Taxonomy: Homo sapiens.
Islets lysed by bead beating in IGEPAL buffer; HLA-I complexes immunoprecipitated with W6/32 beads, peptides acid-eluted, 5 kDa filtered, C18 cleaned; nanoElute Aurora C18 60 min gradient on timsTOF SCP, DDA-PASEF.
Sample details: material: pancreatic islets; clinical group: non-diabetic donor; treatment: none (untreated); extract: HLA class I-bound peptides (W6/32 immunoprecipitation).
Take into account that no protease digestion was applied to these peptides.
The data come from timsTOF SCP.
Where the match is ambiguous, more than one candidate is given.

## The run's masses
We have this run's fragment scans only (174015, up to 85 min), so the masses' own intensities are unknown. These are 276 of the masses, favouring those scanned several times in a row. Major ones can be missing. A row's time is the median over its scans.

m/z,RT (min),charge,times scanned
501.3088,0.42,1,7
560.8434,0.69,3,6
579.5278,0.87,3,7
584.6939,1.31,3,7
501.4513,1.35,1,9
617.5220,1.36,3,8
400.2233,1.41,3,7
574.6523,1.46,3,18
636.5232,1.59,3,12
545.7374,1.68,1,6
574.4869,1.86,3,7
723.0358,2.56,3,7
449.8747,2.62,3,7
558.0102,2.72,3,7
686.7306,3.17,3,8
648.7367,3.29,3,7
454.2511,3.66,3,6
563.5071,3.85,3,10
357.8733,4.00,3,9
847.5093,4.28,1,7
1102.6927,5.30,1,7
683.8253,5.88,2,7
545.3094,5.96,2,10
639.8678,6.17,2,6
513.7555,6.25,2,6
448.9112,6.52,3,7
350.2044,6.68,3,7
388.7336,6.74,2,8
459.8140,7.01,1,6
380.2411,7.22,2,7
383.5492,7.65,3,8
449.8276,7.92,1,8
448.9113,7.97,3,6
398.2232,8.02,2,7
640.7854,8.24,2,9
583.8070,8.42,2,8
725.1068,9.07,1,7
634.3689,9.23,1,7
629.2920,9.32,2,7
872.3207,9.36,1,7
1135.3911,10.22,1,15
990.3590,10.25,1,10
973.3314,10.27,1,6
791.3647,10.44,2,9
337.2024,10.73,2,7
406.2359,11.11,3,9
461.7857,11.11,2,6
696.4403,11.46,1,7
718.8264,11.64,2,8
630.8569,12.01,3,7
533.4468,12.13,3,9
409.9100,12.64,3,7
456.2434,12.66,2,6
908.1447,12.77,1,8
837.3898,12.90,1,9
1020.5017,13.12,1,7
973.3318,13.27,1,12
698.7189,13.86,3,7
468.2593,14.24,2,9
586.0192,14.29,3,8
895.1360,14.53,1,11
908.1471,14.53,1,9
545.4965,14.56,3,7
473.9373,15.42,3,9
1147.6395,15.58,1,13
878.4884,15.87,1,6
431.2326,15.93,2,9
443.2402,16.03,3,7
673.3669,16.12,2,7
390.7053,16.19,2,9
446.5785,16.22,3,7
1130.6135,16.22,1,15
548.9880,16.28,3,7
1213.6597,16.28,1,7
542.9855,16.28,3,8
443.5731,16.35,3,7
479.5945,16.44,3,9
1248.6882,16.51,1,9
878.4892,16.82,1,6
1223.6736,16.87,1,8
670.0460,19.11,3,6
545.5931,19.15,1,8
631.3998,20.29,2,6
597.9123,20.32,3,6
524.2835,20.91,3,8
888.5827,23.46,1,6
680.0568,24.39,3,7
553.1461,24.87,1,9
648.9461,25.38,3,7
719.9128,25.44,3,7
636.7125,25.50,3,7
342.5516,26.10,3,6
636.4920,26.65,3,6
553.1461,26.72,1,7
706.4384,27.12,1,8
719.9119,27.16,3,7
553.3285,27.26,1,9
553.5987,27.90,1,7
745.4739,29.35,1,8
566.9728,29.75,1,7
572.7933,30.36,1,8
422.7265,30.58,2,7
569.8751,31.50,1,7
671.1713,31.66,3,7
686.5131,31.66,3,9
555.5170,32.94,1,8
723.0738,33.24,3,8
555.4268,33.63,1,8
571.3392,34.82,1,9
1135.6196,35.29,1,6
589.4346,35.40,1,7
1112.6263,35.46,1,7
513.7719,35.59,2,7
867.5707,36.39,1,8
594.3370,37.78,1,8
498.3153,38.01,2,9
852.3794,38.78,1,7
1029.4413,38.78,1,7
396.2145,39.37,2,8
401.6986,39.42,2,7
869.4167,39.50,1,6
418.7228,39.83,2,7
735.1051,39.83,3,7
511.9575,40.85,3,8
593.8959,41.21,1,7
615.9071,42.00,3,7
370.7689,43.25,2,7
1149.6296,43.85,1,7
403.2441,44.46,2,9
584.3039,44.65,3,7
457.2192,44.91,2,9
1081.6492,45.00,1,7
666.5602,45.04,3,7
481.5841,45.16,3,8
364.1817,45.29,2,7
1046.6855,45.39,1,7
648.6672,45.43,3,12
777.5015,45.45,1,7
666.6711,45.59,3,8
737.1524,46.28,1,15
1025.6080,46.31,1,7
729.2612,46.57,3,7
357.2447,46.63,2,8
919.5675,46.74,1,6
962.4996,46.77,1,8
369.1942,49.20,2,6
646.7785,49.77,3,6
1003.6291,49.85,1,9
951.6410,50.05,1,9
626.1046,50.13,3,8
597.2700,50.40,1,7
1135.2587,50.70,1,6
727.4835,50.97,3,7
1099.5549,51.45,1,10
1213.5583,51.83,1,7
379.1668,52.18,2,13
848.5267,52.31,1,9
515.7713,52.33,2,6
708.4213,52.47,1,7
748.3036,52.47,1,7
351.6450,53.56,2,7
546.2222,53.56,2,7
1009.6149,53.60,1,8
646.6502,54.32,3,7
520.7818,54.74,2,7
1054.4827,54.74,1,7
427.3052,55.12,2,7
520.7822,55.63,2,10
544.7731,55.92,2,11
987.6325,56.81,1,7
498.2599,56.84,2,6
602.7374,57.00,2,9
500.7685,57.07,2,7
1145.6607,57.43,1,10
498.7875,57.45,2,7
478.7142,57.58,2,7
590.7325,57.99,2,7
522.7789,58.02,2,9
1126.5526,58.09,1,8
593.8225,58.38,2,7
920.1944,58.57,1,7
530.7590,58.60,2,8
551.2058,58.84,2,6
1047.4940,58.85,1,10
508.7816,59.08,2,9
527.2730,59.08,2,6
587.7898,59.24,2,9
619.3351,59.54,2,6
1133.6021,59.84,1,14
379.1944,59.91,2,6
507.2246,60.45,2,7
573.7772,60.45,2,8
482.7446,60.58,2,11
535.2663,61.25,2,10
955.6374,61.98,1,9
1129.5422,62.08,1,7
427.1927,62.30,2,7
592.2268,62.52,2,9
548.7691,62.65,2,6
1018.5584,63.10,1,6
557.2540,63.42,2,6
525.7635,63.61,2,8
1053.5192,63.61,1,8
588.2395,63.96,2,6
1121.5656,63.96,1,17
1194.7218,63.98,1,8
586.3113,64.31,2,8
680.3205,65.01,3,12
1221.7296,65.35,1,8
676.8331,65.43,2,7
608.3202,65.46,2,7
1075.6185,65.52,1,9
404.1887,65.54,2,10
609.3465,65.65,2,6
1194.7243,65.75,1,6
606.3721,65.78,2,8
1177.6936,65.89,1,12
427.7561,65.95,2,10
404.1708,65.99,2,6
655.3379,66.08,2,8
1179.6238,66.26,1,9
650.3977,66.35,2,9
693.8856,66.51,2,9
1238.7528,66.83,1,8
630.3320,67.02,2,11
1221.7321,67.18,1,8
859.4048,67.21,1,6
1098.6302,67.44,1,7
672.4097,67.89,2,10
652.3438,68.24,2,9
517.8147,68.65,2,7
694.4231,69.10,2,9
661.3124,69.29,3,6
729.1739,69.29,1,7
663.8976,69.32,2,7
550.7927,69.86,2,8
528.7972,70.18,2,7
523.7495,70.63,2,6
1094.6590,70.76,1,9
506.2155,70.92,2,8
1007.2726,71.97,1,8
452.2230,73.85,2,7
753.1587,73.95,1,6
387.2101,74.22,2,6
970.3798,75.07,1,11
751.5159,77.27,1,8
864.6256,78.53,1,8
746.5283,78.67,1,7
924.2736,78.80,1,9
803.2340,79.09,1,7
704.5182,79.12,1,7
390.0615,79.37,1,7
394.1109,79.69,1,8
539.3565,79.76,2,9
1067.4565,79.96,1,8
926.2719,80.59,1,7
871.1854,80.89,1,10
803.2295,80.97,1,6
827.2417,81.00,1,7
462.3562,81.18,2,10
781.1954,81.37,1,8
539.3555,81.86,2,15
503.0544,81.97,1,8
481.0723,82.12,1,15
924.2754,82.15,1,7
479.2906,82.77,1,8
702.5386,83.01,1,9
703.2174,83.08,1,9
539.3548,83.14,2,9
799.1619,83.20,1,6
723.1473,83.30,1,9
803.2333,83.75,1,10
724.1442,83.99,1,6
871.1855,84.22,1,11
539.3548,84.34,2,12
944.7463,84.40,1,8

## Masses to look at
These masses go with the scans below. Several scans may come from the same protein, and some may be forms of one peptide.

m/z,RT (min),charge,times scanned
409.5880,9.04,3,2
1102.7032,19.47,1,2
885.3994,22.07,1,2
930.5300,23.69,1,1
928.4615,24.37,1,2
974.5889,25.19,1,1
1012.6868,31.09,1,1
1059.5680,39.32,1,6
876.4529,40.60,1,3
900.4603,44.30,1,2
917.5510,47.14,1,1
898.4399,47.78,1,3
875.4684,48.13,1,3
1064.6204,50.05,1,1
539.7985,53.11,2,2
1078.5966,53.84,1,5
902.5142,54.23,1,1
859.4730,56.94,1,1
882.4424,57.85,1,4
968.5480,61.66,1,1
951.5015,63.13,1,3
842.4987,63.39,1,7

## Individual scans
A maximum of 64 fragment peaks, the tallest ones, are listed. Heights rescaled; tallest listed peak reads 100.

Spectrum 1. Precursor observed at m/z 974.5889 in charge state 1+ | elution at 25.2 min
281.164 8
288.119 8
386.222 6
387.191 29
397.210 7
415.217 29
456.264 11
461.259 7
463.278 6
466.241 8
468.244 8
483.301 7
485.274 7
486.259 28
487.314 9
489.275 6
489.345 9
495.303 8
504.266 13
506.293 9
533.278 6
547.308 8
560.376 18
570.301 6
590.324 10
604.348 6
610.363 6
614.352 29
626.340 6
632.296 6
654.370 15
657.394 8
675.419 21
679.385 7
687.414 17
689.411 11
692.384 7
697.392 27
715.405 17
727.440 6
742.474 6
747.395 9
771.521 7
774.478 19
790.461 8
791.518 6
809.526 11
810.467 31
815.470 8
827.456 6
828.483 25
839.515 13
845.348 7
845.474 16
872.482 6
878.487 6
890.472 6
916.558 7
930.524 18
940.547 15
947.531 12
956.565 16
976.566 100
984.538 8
Assignment: TVVDAKTLK
Reliability: almost certain
Identified fragments:
mz,ion
810.467,b(8)-18
614.352,b(6)
415.217,b(4)
486.259,b(5)
697.392,b(7)-18
828.483,b(8)
675.419,y(6)
774.478,y(7)
560.376,y(5)
687.414,a(7)
715.405,b(7)
956.565,prec-18
489.345,y(4)
657.394,y(6)-18
468.244,b(5)-18
397.210,b(4)-18

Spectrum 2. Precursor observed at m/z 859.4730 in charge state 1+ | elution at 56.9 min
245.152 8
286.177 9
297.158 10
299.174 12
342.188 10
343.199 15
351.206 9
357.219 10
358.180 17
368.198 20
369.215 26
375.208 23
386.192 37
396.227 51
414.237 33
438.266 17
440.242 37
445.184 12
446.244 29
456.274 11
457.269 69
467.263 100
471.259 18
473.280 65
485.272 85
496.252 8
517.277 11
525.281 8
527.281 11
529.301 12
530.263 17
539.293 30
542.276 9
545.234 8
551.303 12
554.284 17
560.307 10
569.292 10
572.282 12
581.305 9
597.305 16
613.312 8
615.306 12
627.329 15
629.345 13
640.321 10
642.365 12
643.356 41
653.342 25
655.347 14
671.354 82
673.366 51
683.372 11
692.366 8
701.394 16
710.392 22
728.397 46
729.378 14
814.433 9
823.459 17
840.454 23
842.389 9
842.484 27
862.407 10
Assignment: SVVGAAWGI
Reliability: almost certain
Identified fragments:
mz,ion
467.263,b(6)-18
485.272,b(6)
671.354,b(7)
673.366,y(7)
396.227,b(5)-18
643.356,a(7)
414.237,b(5)
446.244,y(4)
653.342,b(7)-18
375.208,y(3)
343.199,b(4)
299.174,int. VGAA
517.277,y(5)
286.177,b(3)

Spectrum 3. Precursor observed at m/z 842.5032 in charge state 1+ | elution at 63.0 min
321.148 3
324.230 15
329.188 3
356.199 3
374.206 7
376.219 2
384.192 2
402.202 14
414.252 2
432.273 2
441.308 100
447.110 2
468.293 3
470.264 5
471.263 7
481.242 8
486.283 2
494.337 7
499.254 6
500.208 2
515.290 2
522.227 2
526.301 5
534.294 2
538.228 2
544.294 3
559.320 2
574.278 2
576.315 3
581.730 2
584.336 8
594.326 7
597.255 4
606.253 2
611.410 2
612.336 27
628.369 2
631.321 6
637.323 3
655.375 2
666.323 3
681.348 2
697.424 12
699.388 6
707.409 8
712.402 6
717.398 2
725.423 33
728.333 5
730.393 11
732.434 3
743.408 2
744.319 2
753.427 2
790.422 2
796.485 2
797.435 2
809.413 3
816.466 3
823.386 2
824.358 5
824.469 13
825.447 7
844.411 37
Assignment: GKESPLLV
Reliability: about even
Other contenders: SGSGLPLLV (about even)
Identified fragments, taking the likeliest candidate:
mz,ion
441.308,y(4)
725.423,b(7)
612.336,b(6)
324.230,int. PLL
402.202,b(4)
697.424,a(7)
584.336,a(6)
707.409,b(7)-18
481.242,b(5)-18
594.326,b(6)-18
374.206,a(4)
471.263,a(5)
499.254,b(5)
384.192,b(4)-18

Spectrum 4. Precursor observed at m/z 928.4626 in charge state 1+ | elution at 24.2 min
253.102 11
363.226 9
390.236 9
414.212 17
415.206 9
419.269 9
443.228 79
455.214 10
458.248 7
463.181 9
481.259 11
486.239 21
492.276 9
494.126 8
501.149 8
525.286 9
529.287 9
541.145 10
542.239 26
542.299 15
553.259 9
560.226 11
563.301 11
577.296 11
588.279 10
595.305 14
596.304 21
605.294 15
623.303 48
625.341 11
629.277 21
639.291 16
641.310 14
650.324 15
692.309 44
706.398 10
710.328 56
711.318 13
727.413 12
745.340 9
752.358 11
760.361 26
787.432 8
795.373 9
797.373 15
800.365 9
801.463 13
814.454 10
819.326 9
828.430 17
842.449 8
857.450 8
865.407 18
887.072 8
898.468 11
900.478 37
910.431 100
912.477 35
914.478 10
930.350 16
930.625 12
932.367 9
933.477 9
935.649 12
Assignment: APSMVHSSL
Reliability: almost certain
Identified fragments:
mz,ion
910.431,prec-18
443.228,y(4)
710.328,b(7)
623.303,b(6)
692.309,b(7)-18
760.361,y(7)
486.239,b(5)
639.291,int. PSMVHS
605.294,b(6)-18
542.299,y(5)
797.373,b(8)
595.305,a(6)
455.214,int. SMVH
415.206,int. PSMV
857.450,y(8)
458.248,a(5)

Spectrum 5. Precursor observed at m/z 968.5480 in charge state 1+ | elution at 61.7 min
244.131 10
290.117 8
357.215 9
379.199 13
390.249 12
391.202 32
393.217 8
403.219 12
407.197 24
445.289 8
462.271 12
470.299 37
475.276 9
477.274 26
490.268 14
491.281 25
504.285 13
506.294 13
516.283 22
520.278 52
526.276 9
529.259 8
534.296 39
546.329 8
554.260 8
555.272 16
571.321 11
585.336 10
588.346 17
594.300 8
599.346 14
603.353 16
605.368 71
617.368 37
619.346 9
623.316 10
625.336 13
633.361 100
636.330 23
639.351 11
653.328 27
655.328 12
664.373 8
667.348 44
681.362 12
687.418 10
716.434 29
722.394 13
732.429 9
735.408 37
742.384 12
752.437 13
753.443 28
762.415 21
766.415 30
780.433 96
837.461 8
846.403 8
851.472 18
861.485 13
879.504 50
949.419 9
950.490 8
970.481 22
Assignment: LLYSGVFVA
Reliability: almost certain
Identified fragments:
mz,ion
633.361,b(6)
780.433,b(7)
605.368,a(6)
879.504,b(8)
534.296,b(5)
391.202,int. SGVF
477.274,b(4)
407.197,int. YSGV
516.283,b(5)-18
762.415,b(7)-18
506.294,a(5)
752.437,a(7)
861.485,b(8)-18
742.384,y(7)
244.131,int. SGV
837.461,y(8)-18

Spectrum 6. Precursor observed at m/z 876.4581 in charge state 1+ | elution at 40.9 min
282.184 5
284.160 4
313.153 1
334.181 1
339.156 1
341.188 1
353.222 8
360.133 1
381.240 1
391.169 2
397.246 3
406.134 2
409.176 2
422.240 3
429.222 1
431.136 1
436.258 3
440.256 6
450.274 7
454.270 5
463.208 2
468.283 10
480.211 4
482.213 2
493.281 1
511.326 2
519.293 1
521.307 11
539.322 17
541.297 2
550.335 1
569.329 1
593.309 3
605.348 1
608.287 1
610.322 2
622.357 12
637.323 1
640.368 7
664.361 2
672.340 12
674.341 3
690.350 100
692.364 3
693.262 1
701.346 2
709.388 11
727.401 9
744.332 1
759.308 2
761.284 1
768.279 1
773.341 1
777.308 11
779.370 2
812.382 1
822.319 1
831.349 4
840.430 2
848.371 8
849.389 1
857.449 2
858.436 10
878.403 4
Assignment: SVPLAATSM
Reliability: almost certain
Identified fragments:
mz,ion
690.350,y(7)
539.322,b(6)
672.340,y(7)-18
622.357,b(7)-18
709.388,b(8)-18
521.307,b(6)-18
468.283,b(5)
858.436,prec-18
727.401,b(8)
353.222,int. PLAA
640.368,b(7)
450.274,b(5)-18
282.184,int. PLA
454.270,int. PLAAT
284.160,b(3)
480.211,y(5)
397.246,b(4)
541.297,int. PLAATS
409.176,y(4)
511.326,a(6)
391.169,y(4)-18

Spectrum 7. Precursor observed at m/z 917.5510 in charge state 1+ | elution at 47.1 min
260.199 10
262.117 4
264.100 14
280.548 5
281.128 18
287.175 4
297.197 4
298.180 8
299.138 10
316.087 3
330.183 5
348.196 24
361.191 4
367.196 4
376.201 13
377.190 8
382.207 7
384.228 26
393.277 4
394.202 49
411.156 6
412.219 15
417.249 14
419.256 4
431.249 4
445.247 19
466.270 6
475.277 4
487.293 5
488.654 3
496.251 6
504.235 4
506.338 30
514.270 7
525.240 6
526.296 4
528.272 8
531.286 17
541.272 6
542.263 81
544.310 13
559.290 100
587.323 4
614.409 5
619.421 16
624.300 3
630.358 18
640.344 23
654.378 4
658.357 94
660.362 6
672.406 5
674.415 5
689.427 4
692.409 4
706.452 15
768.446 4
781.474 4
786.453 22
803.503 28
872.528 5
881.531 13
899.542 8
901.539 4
Assignment: NPSLFVKI
Reliability: almost certain
Identified fragments:
mz,ion
559.290,b(5)
658.357,b(6)
542.263,b(5)-17
506.338,y(4)
803.503,y(7)
384.228,a(4)
348.196,int. SLF
640.344,b(6)-18
786.453,b(7)
445.247,int. PSLF
630.358,a(6)
619.421,y(5)
706.452,y(6)
412.219,b(4)
544.310,int. PSLFV
260.199,y(2)
299.138,b(3)
899.542,prec-18
298.180,int. PSL
541.272,b(5)-18
330.183,int. SLF-18
672.406,int. PSLFVK
689.427,y(6)-17
768.446,b(7)-18

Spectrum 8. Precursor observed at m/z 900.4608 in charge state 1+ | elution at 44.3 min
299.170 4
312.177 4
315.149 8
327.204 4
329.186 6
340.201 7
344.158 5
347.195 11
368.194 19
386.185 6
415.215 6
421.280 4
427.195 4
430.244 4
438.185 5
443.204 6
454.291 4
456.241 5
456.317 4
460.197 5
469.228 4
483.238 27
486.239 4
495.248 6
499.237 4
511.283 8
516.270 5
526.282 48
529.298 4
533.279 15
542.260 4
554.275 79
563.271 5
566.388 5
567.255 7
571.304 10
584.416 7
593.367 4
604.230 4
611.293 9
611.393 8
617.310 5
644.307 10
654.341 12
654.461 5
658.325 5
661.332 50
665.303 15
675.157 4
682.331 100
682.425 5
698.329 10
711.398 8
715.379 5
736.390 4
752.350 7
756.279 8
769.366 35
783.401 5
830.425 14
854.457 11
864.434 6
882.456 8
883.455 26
Assignment: APAAGWQSL
Reliability: almost certain
Identified fragments:
mz,ion
682.331,b(7)
554.275,b(6)
661.332,y(6)
526.282,a(6)
769.366,b(8)
483.238,int. PAAGW
368.194,b(5)
533.279,y(4)
665.303,b(7)-17
654.341,a(7)
347.195,y(3)
644.307,y(6)-17
611.293,int. PAAGWQ
882.456,prec-18
315.149,int. WQ
340.201,a(5)
329.186,y(3)-18
443.204,int. AGWQ
386.185,int. AAGW

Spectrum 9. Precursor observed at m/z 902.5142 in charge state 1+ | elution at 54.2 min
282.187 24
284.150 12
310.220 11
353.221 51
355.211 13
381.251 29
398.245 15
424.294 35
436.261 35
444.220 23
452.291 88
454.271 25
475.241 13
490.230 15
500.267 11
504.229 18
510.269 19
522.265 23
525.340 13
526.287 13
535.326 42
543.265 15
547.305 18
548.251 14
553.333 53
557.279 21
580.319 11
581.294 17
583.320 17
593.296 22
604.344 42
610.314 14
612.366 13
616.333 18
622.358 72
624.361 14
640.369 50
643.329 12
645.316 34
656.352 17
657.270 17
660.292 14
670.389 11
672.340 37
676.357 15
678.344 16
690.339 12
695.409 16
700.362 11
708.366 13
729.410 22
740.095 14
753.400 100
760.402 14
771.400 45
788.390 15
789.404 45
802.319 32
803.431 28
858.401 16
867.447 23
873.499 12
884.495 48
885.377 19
Assignment: VPLAATSML
Reliability: almost certain
Identified fragments:
mz,ion
753.400,b(8)-18
452.291,b(5)
622.358,b(7)-18
553.333,b(6)
353.221,int. PLAA
640.369,b(7)
884.495,prec-18
771.400,b(8)
535.326,b(6)-18
424.294,a(5)
381.251,b(4)
803.431,y(8)
454.271,int. PLAAT
282.187,int. PLA
522.265,y(5)
593.296,y(6)
525.340,a(6)
612.366,a(7)
310.220,b(3)

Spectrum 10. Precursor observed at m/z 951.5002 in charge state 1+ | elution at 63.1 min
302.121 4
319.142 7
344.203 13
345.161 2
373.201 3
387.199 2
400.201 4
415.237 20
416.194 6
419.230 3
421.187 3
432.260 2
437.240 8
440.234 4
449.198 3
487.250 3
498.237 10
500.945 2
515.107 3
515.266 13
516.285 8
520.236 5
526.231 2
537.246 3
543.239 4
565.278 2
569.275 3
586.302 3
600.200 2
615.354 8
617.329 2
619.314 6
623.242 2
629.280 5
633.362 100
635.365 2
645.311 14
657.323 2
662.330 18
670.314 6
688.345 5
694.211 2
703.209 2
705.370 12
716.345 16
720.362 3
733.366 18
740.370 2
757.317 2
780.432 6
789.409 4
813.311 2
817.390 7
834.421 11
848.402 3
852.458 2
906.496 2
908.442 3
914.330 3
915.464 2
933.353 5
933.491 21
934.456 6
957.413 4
Assignment: NGFPVFATV
Reliability: almost certain
Identified fragments:
mz,ion
633.362,y(6)
933.491,prec-18
415.237,int. PVFA
733.366,b(7)
662.330,b(6)
716.345,b(7)-17
645.311,b(6)-17
515.266,b(5)
344.203,int. FPV
705.370,a(7)
834.421,b(8)
498.237,b(5)-17
437.240,y(4)
516.285,int. PVFAT
615.354,y(6)-18
319.142,b(3)
817.390,b(8)-17
416.194,b(4)
934.456,prec-17
780.432,y(7)
419.230,y(4)-18

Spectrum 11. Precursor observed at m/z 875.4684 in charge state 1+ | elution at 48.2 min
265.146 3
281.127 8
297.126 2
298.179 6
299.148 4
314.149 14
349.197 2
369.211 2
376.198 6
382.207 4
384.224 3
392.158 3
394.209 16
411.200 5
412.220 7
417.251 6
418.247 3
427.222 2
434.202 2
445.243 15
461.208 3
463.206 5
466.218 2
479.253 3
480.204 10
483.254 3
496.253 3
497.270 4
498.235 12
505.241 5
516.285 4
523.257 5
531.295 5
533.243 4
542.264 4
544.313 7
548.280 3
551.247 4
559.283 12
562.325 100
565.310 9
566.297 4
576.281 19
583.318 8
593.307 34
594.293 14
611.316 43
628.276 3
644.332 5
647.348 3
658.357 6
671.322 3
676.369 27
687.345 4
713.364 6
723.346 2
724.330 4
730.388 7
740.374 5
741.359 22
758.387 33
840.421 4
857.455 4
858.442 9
Assignment: AQNPSLFV
Reliability: almost certain
Identified fragments:
mz,ion
562.325,y(5)
611.316,b(6)
593.307,b(6)-18
758.387,b(7)
676.369,y(6)
741.359,b(7)-17
445.243,int. PSLF
594.293,b(6)-17
314.149,b(3)
498.235,b(5)
858.442,prec-17
583.318,a(6)
412.220,int. NPSL
730.388,a(7)
544.313,y(5)-18
298.179,int. PSL
658.357,y(6)-18
740.374,b(7)-18
411.200,b(4)
857.455,prec-18

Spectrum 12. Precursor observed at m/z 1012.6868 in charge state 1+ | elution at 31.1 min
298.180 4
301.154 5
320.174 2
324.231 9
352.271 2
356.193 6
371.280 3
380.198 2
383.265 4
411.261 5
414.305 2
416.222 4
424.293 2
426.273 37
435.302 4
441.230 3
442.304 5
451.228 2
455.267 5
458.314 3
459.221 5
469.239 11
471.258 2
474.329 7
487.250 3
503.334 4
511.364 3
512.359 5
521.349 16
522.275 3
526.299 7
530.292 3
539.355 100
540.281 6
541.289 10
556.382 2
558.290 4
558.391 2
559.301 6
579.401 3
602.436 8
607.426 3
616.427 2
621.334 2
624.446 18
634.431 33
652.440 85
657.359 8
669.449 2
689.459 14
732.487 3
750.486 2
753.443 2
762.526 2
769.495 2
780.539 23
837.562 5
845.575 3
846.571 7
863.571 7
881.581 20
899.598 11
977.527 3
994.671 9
Assignment: IPLSKIKTL
Reliability: almost certain
Identified fragments:
mz,ion
539.355,b(5)
652.440,b(6)
426.273,int. PLSK
634.431,b(6)-18
780.539,b(7)
881.581,b(8)
624.446,a(6)
521.349,b(5)-18
689.459,y(6)
899.598,y(8)
324.231,b(3)
994.671,prec-18
602.436,y(5)
474.329,y(4)
863.571,b(8)-18
411.261,b(4)
442.304,int. LSKI
298.180,int. PLS
383.265,a(4)
511.364,a(5)
762.526,b(7)-18
Probable second peptide in the scan: SVASAAAVLSH (1+), giving y(3) 356.193, b(5) 416.222, y(4) 455.267, b(6) 487.250, y(5) 526.299, b(7) 558.290, b(8) 657.359

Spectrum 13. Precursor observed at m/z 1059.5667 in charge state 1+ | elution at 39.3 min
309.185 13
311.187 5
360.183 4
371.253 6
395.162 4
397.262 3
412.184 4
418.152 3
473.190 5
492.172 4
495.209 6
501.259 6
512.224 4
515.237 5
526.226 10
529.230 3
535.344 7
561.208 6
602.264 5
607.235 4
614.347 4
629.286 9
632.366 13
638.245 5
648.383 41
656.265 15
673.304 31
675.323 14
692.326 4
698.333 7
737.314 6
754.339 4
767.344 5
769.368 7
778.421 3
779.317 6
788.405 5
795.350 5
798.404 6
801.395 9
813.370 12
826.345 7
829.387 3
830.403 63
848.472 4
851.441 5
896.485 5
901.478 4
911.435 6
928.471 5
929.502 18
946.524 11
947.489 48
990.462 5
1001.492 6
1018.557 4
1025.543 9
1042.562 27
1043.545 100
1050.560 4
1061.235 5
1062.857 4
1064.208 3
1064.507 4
Assignment: NPAENFRVL
Reliability: almost certain
Identified fragments:
mz,ion
648.383,y(5)
673.304,b(6)
1042.562,prec-17
656.265,b(6)-17
526.226,b(5)
801.395,a(7)
911.435,b(8)-17
928.471,b(8)
412.184,b(4)
395.162,b(4)-17
848.472,y(7)
829.387,b(7)

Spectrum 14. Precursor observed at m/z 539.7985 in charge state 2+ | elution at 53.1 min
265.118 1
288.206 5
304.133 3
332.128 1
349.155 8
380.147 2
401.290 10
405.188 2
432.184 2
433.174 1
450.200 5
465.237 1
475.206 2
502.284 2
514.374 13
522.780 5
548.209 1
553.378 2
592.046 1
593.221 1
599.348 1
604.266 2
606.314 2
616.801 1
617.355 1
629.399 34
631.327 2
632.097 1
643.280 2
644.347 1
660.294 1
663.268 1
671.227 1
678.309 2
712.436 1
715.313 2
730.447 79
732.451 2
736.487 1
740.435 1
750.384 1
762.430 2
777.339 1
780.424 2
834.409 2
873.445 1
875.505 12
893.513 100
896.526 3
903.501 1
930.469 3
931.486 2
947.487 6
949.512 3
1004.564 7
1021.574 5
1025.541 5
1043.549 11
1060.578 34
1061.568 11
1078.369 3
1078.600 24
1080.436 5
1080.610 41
Assignment: GQYTDLLRL
Reliability: almost certain
Identified fragments:
mz,ion
893.513,y(7)
730.447,y(6)
629.399,y(5)
1078.600,prec
514.374,y(4)
875.505,y(7)-18
401.290,y(3)
349.155,b(3)
1004.564,y(8)-17
947.487,b(8)
450.200,b(4)
288.206,y(2)
1021.574,y(8)
930.469,b(8)-17
502.284,y(8)-18^2
678.309,b(6)
432.184,b(4)-18
931.486,b(8)-17 iso1
380.147,int. YTD
548.209,b(5)-17
712.436,y(6)-18
660.294,b(6)-18
433.174,b(4)-17
332.128,b(3)-17
265.118,int. YT

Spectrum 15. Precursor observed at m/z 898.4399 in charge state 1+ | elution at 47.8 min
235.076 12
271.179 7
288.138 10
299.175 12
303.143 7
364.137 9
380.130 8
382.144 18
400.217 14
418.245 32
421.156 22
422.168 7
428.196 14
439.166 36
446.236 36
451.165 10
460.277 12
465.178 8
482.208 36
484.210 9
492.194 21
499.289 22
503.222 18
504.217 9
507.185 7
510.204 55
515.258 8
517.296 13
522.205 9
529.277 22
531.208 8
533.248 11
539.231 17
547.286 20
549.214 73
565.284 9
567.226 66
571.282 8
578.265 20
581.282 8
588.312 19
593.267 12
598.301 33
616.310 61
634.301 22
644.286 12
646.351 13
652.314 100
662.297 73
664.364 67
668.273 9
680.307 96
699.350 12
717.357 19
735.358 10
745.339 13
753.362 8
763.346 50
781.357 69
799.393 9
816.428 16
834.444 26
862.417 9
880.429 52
Assignment: SM[Oxidation]FGAGLTV
Reliability: almost certain
Identified fragments:
mz,ion
652.314,a(7)
680.307,b(7)
549.214,b(6)-18
662.297,b(7)-18
781.357,b(8)
664.364,y(7)
567.226,b(6)
616.310,b(7)-64
510.204,b(5)
880.429,prec-18
763.346,b(8)-18
439.166,b(4)
482.208,a(5)
834.444,prec-64
421.156,b(4)-18
499.289,y(6)-18
492.194,b(5)-18
717.357,b(8)-64
503.222,b(6)-64
382.144,b(3)
539.231,a(6)
646.351,y(7)-18
517.296,y(6)
460.277,y(5)
299.175,int. GAGL
235.076,b(2)
504.217,b(6)-64 iso1
753.362,a(8)

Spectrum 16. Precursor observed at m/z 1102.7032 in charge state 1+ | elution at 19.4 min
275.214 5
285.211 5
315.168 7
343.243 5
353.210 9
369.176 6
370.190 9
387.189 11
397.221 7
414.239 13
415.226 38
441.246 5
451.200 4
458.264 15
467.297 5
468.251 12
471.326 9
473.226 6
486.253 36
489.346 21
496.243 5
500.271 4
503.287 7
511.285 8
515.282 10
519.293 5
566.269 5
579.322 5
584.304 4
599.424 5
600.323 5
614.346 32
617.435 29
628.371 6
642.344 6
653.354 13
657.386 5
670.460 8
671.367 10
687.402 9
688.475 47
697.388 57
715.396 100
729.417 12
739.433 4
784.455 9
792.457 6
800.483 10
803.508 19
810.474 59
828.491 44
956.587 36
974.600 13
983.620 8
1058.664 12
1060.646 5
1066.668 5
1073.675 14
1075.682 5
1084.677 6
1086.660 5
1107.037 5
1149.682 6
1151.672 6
Against scan 1, this peptide measures about 128.11 Da heavier. The peaks in common include that scan's b(4), b(5), b(6), b(7) and b(8). Shifted by that mass: scan 1's y(5) to 688.475 (y(6) here).
Assignment: TVVDAKTLKK
Reliability: almost certain
Identified fragments:
mz,ion
715.396,b(7)
810.474,b(8)-18
697.388,b(7)-18
688.475,y(6)
828.491,b(8)
415.226,b(4)
956.587,b(9)
486.253,b(5)
614.346,b(6)
617.435,y(5)
489.346,y(4)
803.508,y(7)
458.264,a(5)
414.239,int. VDAK
468.251,b(5)-18
687.402,a(7)
471.326,y(4)-18
670.460,y(6)-18
983.620,y(9)-18
315.168,int. DAK
1084.677,prec-18
275.214,y(2)
343.243,int. KTL
599.424,y(5)-18

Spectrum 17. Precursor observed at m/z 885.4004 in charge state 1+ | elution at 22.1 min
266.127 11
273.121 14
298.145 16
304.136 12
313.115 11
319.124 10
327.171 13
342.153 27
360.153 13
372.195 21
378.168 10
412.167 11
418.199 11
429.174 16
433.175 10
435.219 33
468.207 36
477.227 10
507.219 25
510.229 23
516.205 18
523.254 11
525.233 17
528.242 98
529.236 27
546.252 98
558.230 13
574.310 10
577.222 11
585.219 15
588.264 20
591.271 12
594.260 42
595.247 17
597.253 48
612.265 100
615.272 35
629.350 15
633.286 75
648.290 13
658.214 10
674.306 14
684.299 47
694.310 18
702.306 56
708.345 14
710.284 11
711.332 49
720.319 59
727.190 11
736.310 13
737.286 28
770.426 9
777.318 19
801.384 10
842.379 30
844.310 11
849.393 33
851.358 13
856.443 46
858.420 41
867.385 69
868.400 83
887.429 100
Assignment: SSVSGQSSF
Reliability: almost certain
Identified fragments:
mz,ion
612.265,y(6)
528.242,b(6)-18
546.252,b(6)
633.286,b(7)
867.385,prec-18
720.319,b(8)
702.306,b(8)-18
711.332,y(7)
594.260,y(6)-18
468.207,y(4)
615.272,b(7)-18
529.236,b(6)-18 iso1
507.219,y(5)-18
372.195,int. VSGQ
694.310,y(7)-17
525.233,y(5)
273.121,int. SGQ
360.153,int. SGQS
418.199,b(5)

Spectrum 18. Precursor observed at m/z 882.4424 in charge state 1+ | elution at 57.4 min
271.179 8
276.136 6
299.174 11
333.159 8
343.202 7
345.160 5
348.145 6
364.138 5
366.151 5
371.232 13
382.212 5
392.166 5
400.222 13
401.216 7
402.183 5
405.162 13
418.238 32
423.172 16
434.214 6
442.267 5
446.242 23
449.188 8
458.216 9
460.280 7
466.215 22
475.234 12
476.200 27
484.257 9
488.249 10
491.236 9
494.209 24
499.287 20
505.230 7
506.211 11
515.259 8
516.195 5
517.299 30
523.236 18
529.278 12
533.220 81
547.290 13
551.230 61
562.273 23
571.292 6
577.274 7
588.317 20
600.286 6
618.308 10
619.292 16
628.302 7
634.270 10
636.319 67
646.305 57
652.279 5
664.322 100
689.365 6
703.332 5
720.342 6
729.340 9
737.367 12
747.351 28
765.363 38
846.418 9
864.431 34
Relative to scan 15, this peptide measures about 16.00 Da lighter. Shared peaks include scan 15's y(5) and y(6). Shifted by that mass: that scan's b(3) to 366.151, b(4) to 423.172, b(5) to 494.209, b(6) to 551.230, b(7) to 664.322.
Assignment: SMFGAGLTV
Reliability: almost certain
Identified fragments:
mz,ion
664.322,b(7)
533.220,b(6)-18
636.319,a(7)
551.230,b(6)
646.305,b(7)-18
765.363,b(8)
864.431,prec-18
517.299,y(6)
747.351,b(8)-18
476.200,b(5)-18
494.209,b(5)
466.215,a(5)
499.287,y(6)-18
523.236,a(6)
423.172,b(4)
371.232,y(4)-18
405.162,b(4)-18
737.367,a(8)
299.174,int. GAGL
333.159,int. FGAG
460.280,y(5)
343.202,int. AGLT
276.136,int. FGA
366.151,b(3)
442.267,y(5)-18

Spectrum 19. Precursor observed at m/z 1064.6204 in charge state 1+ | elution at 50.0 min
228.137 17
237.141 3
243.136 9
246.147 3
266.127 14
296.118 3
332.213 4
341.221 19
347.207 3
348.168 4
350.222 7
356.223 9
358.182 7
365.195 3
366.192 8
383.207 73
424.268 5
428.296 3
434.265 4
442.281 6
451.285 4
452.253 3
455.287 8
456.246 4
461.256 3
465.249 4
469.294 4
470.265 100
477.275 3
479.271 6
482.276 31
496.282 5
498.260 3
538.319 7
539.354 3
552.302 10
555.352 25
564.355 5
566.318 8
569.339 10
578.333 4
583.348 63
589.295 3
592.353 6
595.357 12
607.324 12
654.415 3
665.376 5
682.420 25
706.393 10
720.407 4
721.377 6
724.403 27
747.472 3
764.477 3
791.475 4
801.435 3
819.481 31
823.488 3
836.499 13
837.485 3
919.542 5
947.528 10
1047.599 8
Assignment: NIIELVHQV
Reliability: almost certain
Identified fragments:
mz,ion
470.265,b(4)
383.207,y(3)
583.348,b(5)
819.481,b(7)
482.276,y(4)
724.403,y(6)
682.420,b(6)
555.352,a(5)
341.221,b(3)
228.137,b(2)
266.127,int. HQ
595.357,y(5)
947.528,b(8)
706.393,y(6)-18
356.223,int. IIE
243.136,int. IE
566.318,b(5)-17
455.287,int. IELV
1047.599,prec-17
350.222,int. LVH
479.271,int. ELVH
919.542,a(8)
465.249,y(4)-17
578.333,y(5)-17
791.475,a(7)
365.195,y(3)-18
837.485,y(7)
654.415,a(6)
237.141,int. VH
246.147,y(2)
452.253,b(4)-18

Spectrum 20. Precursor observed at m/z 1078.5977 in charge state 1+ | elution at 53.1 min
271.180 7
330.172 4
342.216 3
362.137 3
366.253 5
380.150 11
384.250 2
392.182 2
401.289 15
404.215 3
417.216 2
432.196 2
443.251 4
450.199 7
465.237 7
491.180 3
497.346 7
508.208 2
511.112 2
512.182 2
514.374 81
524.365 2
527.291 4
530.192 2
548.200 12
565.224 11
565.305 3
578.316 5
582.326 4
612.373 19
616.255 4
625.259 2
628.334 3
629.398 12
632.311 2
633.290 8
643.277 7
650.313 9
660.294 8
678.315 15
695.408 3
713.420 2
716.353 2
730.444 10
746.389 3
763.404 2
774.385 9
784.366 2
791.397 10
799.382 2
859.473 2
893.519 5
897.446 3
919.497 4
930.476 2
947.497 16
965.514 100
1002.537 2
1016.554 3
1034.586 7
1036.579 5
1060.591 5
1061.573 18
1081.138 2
Same neutral mass as scan 14, at another charge and at about the same time. Recurring here: scan 14's b(4), b(6), b(8), y(3), y(4), y(5), y(6) and y(7).
Assignment: GQYTDLLRL
Reliability: almost certain
Identified fragments:
mz,ion
514.374,y(4)
612.373,y(5)-17
1061.573,prec-17
947.497,b(8)
401.289,y(3)
678.315,b(6)
629.398,y(5)
548.200,b(5)-17
380.150,int. YTD
565.224,b(5)
730.444,y(6)
791.397,b(7)
650.313,a(6)
660.294,b(6)-18
497.346,y(4)-17
450.199,b(4)
893.519,y(7)
1060.591,prec-18
919.497,a(8)
443.251,int. TDLL
330.172,int. TDL
362.137,int. YTD-18
930.476,b(8)-17
763.404,a(7)
432.196,b(4)-18
713.420,y(6)-17
508.208,int. QYTD

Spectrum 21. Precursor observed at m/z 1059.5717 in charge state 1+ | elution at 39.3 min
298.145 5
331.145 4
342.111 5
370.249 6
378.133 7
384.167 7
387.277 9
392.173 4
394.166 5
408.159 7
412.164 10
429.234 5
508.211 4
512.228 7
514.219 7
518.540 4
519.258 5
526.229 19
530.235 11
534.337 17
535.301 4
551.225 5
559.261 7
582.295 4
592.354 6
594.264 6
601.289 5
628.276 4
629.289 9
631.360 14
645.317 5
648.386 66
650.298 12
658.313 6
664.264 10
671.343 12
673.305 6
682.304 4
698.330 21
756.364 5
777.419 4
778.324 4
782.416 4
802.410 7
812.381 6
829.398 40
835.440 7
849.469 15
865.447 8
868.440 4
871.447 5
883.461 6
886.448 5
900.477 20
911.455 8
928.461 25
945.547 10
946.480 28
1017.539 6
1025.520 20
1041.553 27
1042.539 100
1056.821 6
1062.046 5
Same precursor as scan 13 and at about the same time. The peaks in common include that scan's b(5), b(6), b(7), b(8) and y(5).
Assignment: NPAENFRVL
Reliability: almost certain
Identified fragments:
mz,ion
1042.539,prec-17
648.386,y(5)
829.398,b(7)
1041.553,prec-18
928.461,b(8)
900.477,a(8)
526.229,b(5)
534.337,y(4)
631.360,y(5)-17
945.547,y(8)
387.277,y(3)
911.455,b(8)-17
559.261,int. PAENF
812.381,b(7)-17
673.305,b(6)
298.145,int. PAE
394.166,b(4)-18
777.419,y(6)
508.211,b(5)-18

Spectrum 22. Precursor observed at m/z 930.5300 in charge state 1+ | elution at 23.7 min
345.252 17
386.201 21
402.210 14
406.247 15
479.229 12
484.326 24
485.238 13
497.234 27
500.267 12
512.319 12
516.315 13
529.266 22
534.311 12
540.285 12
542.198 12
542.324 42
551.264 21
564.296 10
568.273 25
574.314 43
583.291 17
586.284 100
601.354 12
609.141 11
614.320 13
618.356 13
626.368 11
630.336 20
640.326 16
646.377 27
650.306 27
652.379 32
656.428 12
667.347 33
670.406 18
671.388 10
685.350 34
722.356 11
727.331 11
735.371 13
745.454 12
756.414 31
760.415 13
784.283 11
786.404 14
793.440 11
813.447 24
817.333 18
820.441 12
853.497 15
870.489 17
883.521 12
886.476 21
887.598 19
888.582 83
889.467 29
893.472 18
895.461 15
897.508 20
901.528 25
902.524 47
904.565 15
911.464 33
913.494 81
Assignment: GQVTEAVKV
Reliability: highly likely
Other contenders: ANVSVDVKV (less likely)
Identified fragments, taking the likeliest candidate:
mz,ion
586.284,b(6)
913.494,prec-17
685.350,b(7)
667.347,b(7)-18
646.377,y(6)
497.234,b(5)-18
568.273,b(6)-18
813.447,b(8)
386.201,b(4)
345.252,y(3)
745.454,y(7)

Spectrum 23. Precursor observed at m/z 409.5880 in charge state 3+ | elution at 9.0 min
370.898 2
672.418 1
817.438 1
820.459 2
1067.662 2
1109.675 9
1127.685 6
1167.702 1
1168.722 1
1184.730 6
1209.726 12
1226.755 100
Assignment: RLREEIRRV
Reliability: highly likely
Identified fragments:
mz,ion
1226.755,prec
1109.675,b(8)
672.418,y(5)

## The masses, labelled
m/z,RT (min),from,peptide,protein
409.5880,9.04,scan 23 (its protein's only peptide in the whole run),RLREEIRRV,TCEAL8 (rests on one peptide)
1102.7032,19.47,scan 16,TVVDAKTLKK,XRCC5
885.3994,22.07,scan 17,SSVSGQSSF,OCIAD1
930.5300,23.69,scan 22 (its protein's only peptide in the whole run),GQVTEAVKV,AKR1B1 (rests on one peptide)
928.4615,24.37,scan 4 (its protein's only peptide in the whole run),APSMVHSSL,NFIL3 (rests on one peptide)
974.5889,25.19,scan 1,TVVDAKTLK,XRCC5
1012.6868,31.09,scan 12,IPLSKIKTL,XRCC5
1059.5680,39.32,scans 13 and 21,NPAENFRVL,XRCC5
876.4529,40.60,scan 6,SVPLAATSM,OCIAD1
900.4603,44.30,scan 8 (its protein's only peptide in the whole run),APAAGWQSL,TNRC6B (rests on one peptide)
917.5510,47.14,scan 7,NPSLFVKI,ATP6V0B
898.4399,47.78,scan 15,SM[Oxidation]FGAGLTV,ATP6V0B
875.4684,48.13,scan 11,AQNPSLFV,ATP6V0B
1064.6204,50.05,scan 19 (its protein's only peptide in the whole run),NIIELVHQV,SYK (rests on one peptide)
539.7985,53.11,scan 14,GQYTDLLRL,PPP1CB
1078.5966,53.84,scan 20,GQYTDLLRL,PPP1CB
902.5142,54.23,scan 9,VPLAATSML,OCIAD1
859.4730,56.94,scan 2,SVVGAAWGI,ATP6V0B
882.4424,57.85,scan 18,SMFGAGLTV,ATP6V0B
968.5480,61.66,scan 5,LLYSGVFVA,ATP6V0B
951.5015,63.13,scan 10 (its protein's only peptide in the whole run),NGFPVFATV,MCM2 (rests on one peptide)
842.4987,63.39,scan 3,GKESPLLV (only a guess),-

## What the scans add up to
- Scans 1, 12, 13, 16 and 21: 4 peptides of X-ray repair cross-complementing protein 5 (XRCC5, P13010). These scans cover residues 277-286, 528-536 and 593-601 of its 732 residues.
- Scans 2, 5, 7, 11, 15 and 18: 5 peptides of V-type proton ATPase 21 kDa proteolipid subunit c'' (ATP6V0B, Q99437). These scans cover residues 6-14, 61-69, 136-144 and 167-176 of its 205 residues.
- Scans 6, 9 and 17: 3 peptides of OCIA domain-containing protein 1 (OCIAD1, Q9NX40). These scans cover residues 47-56 and 136-144 of its 245 residues.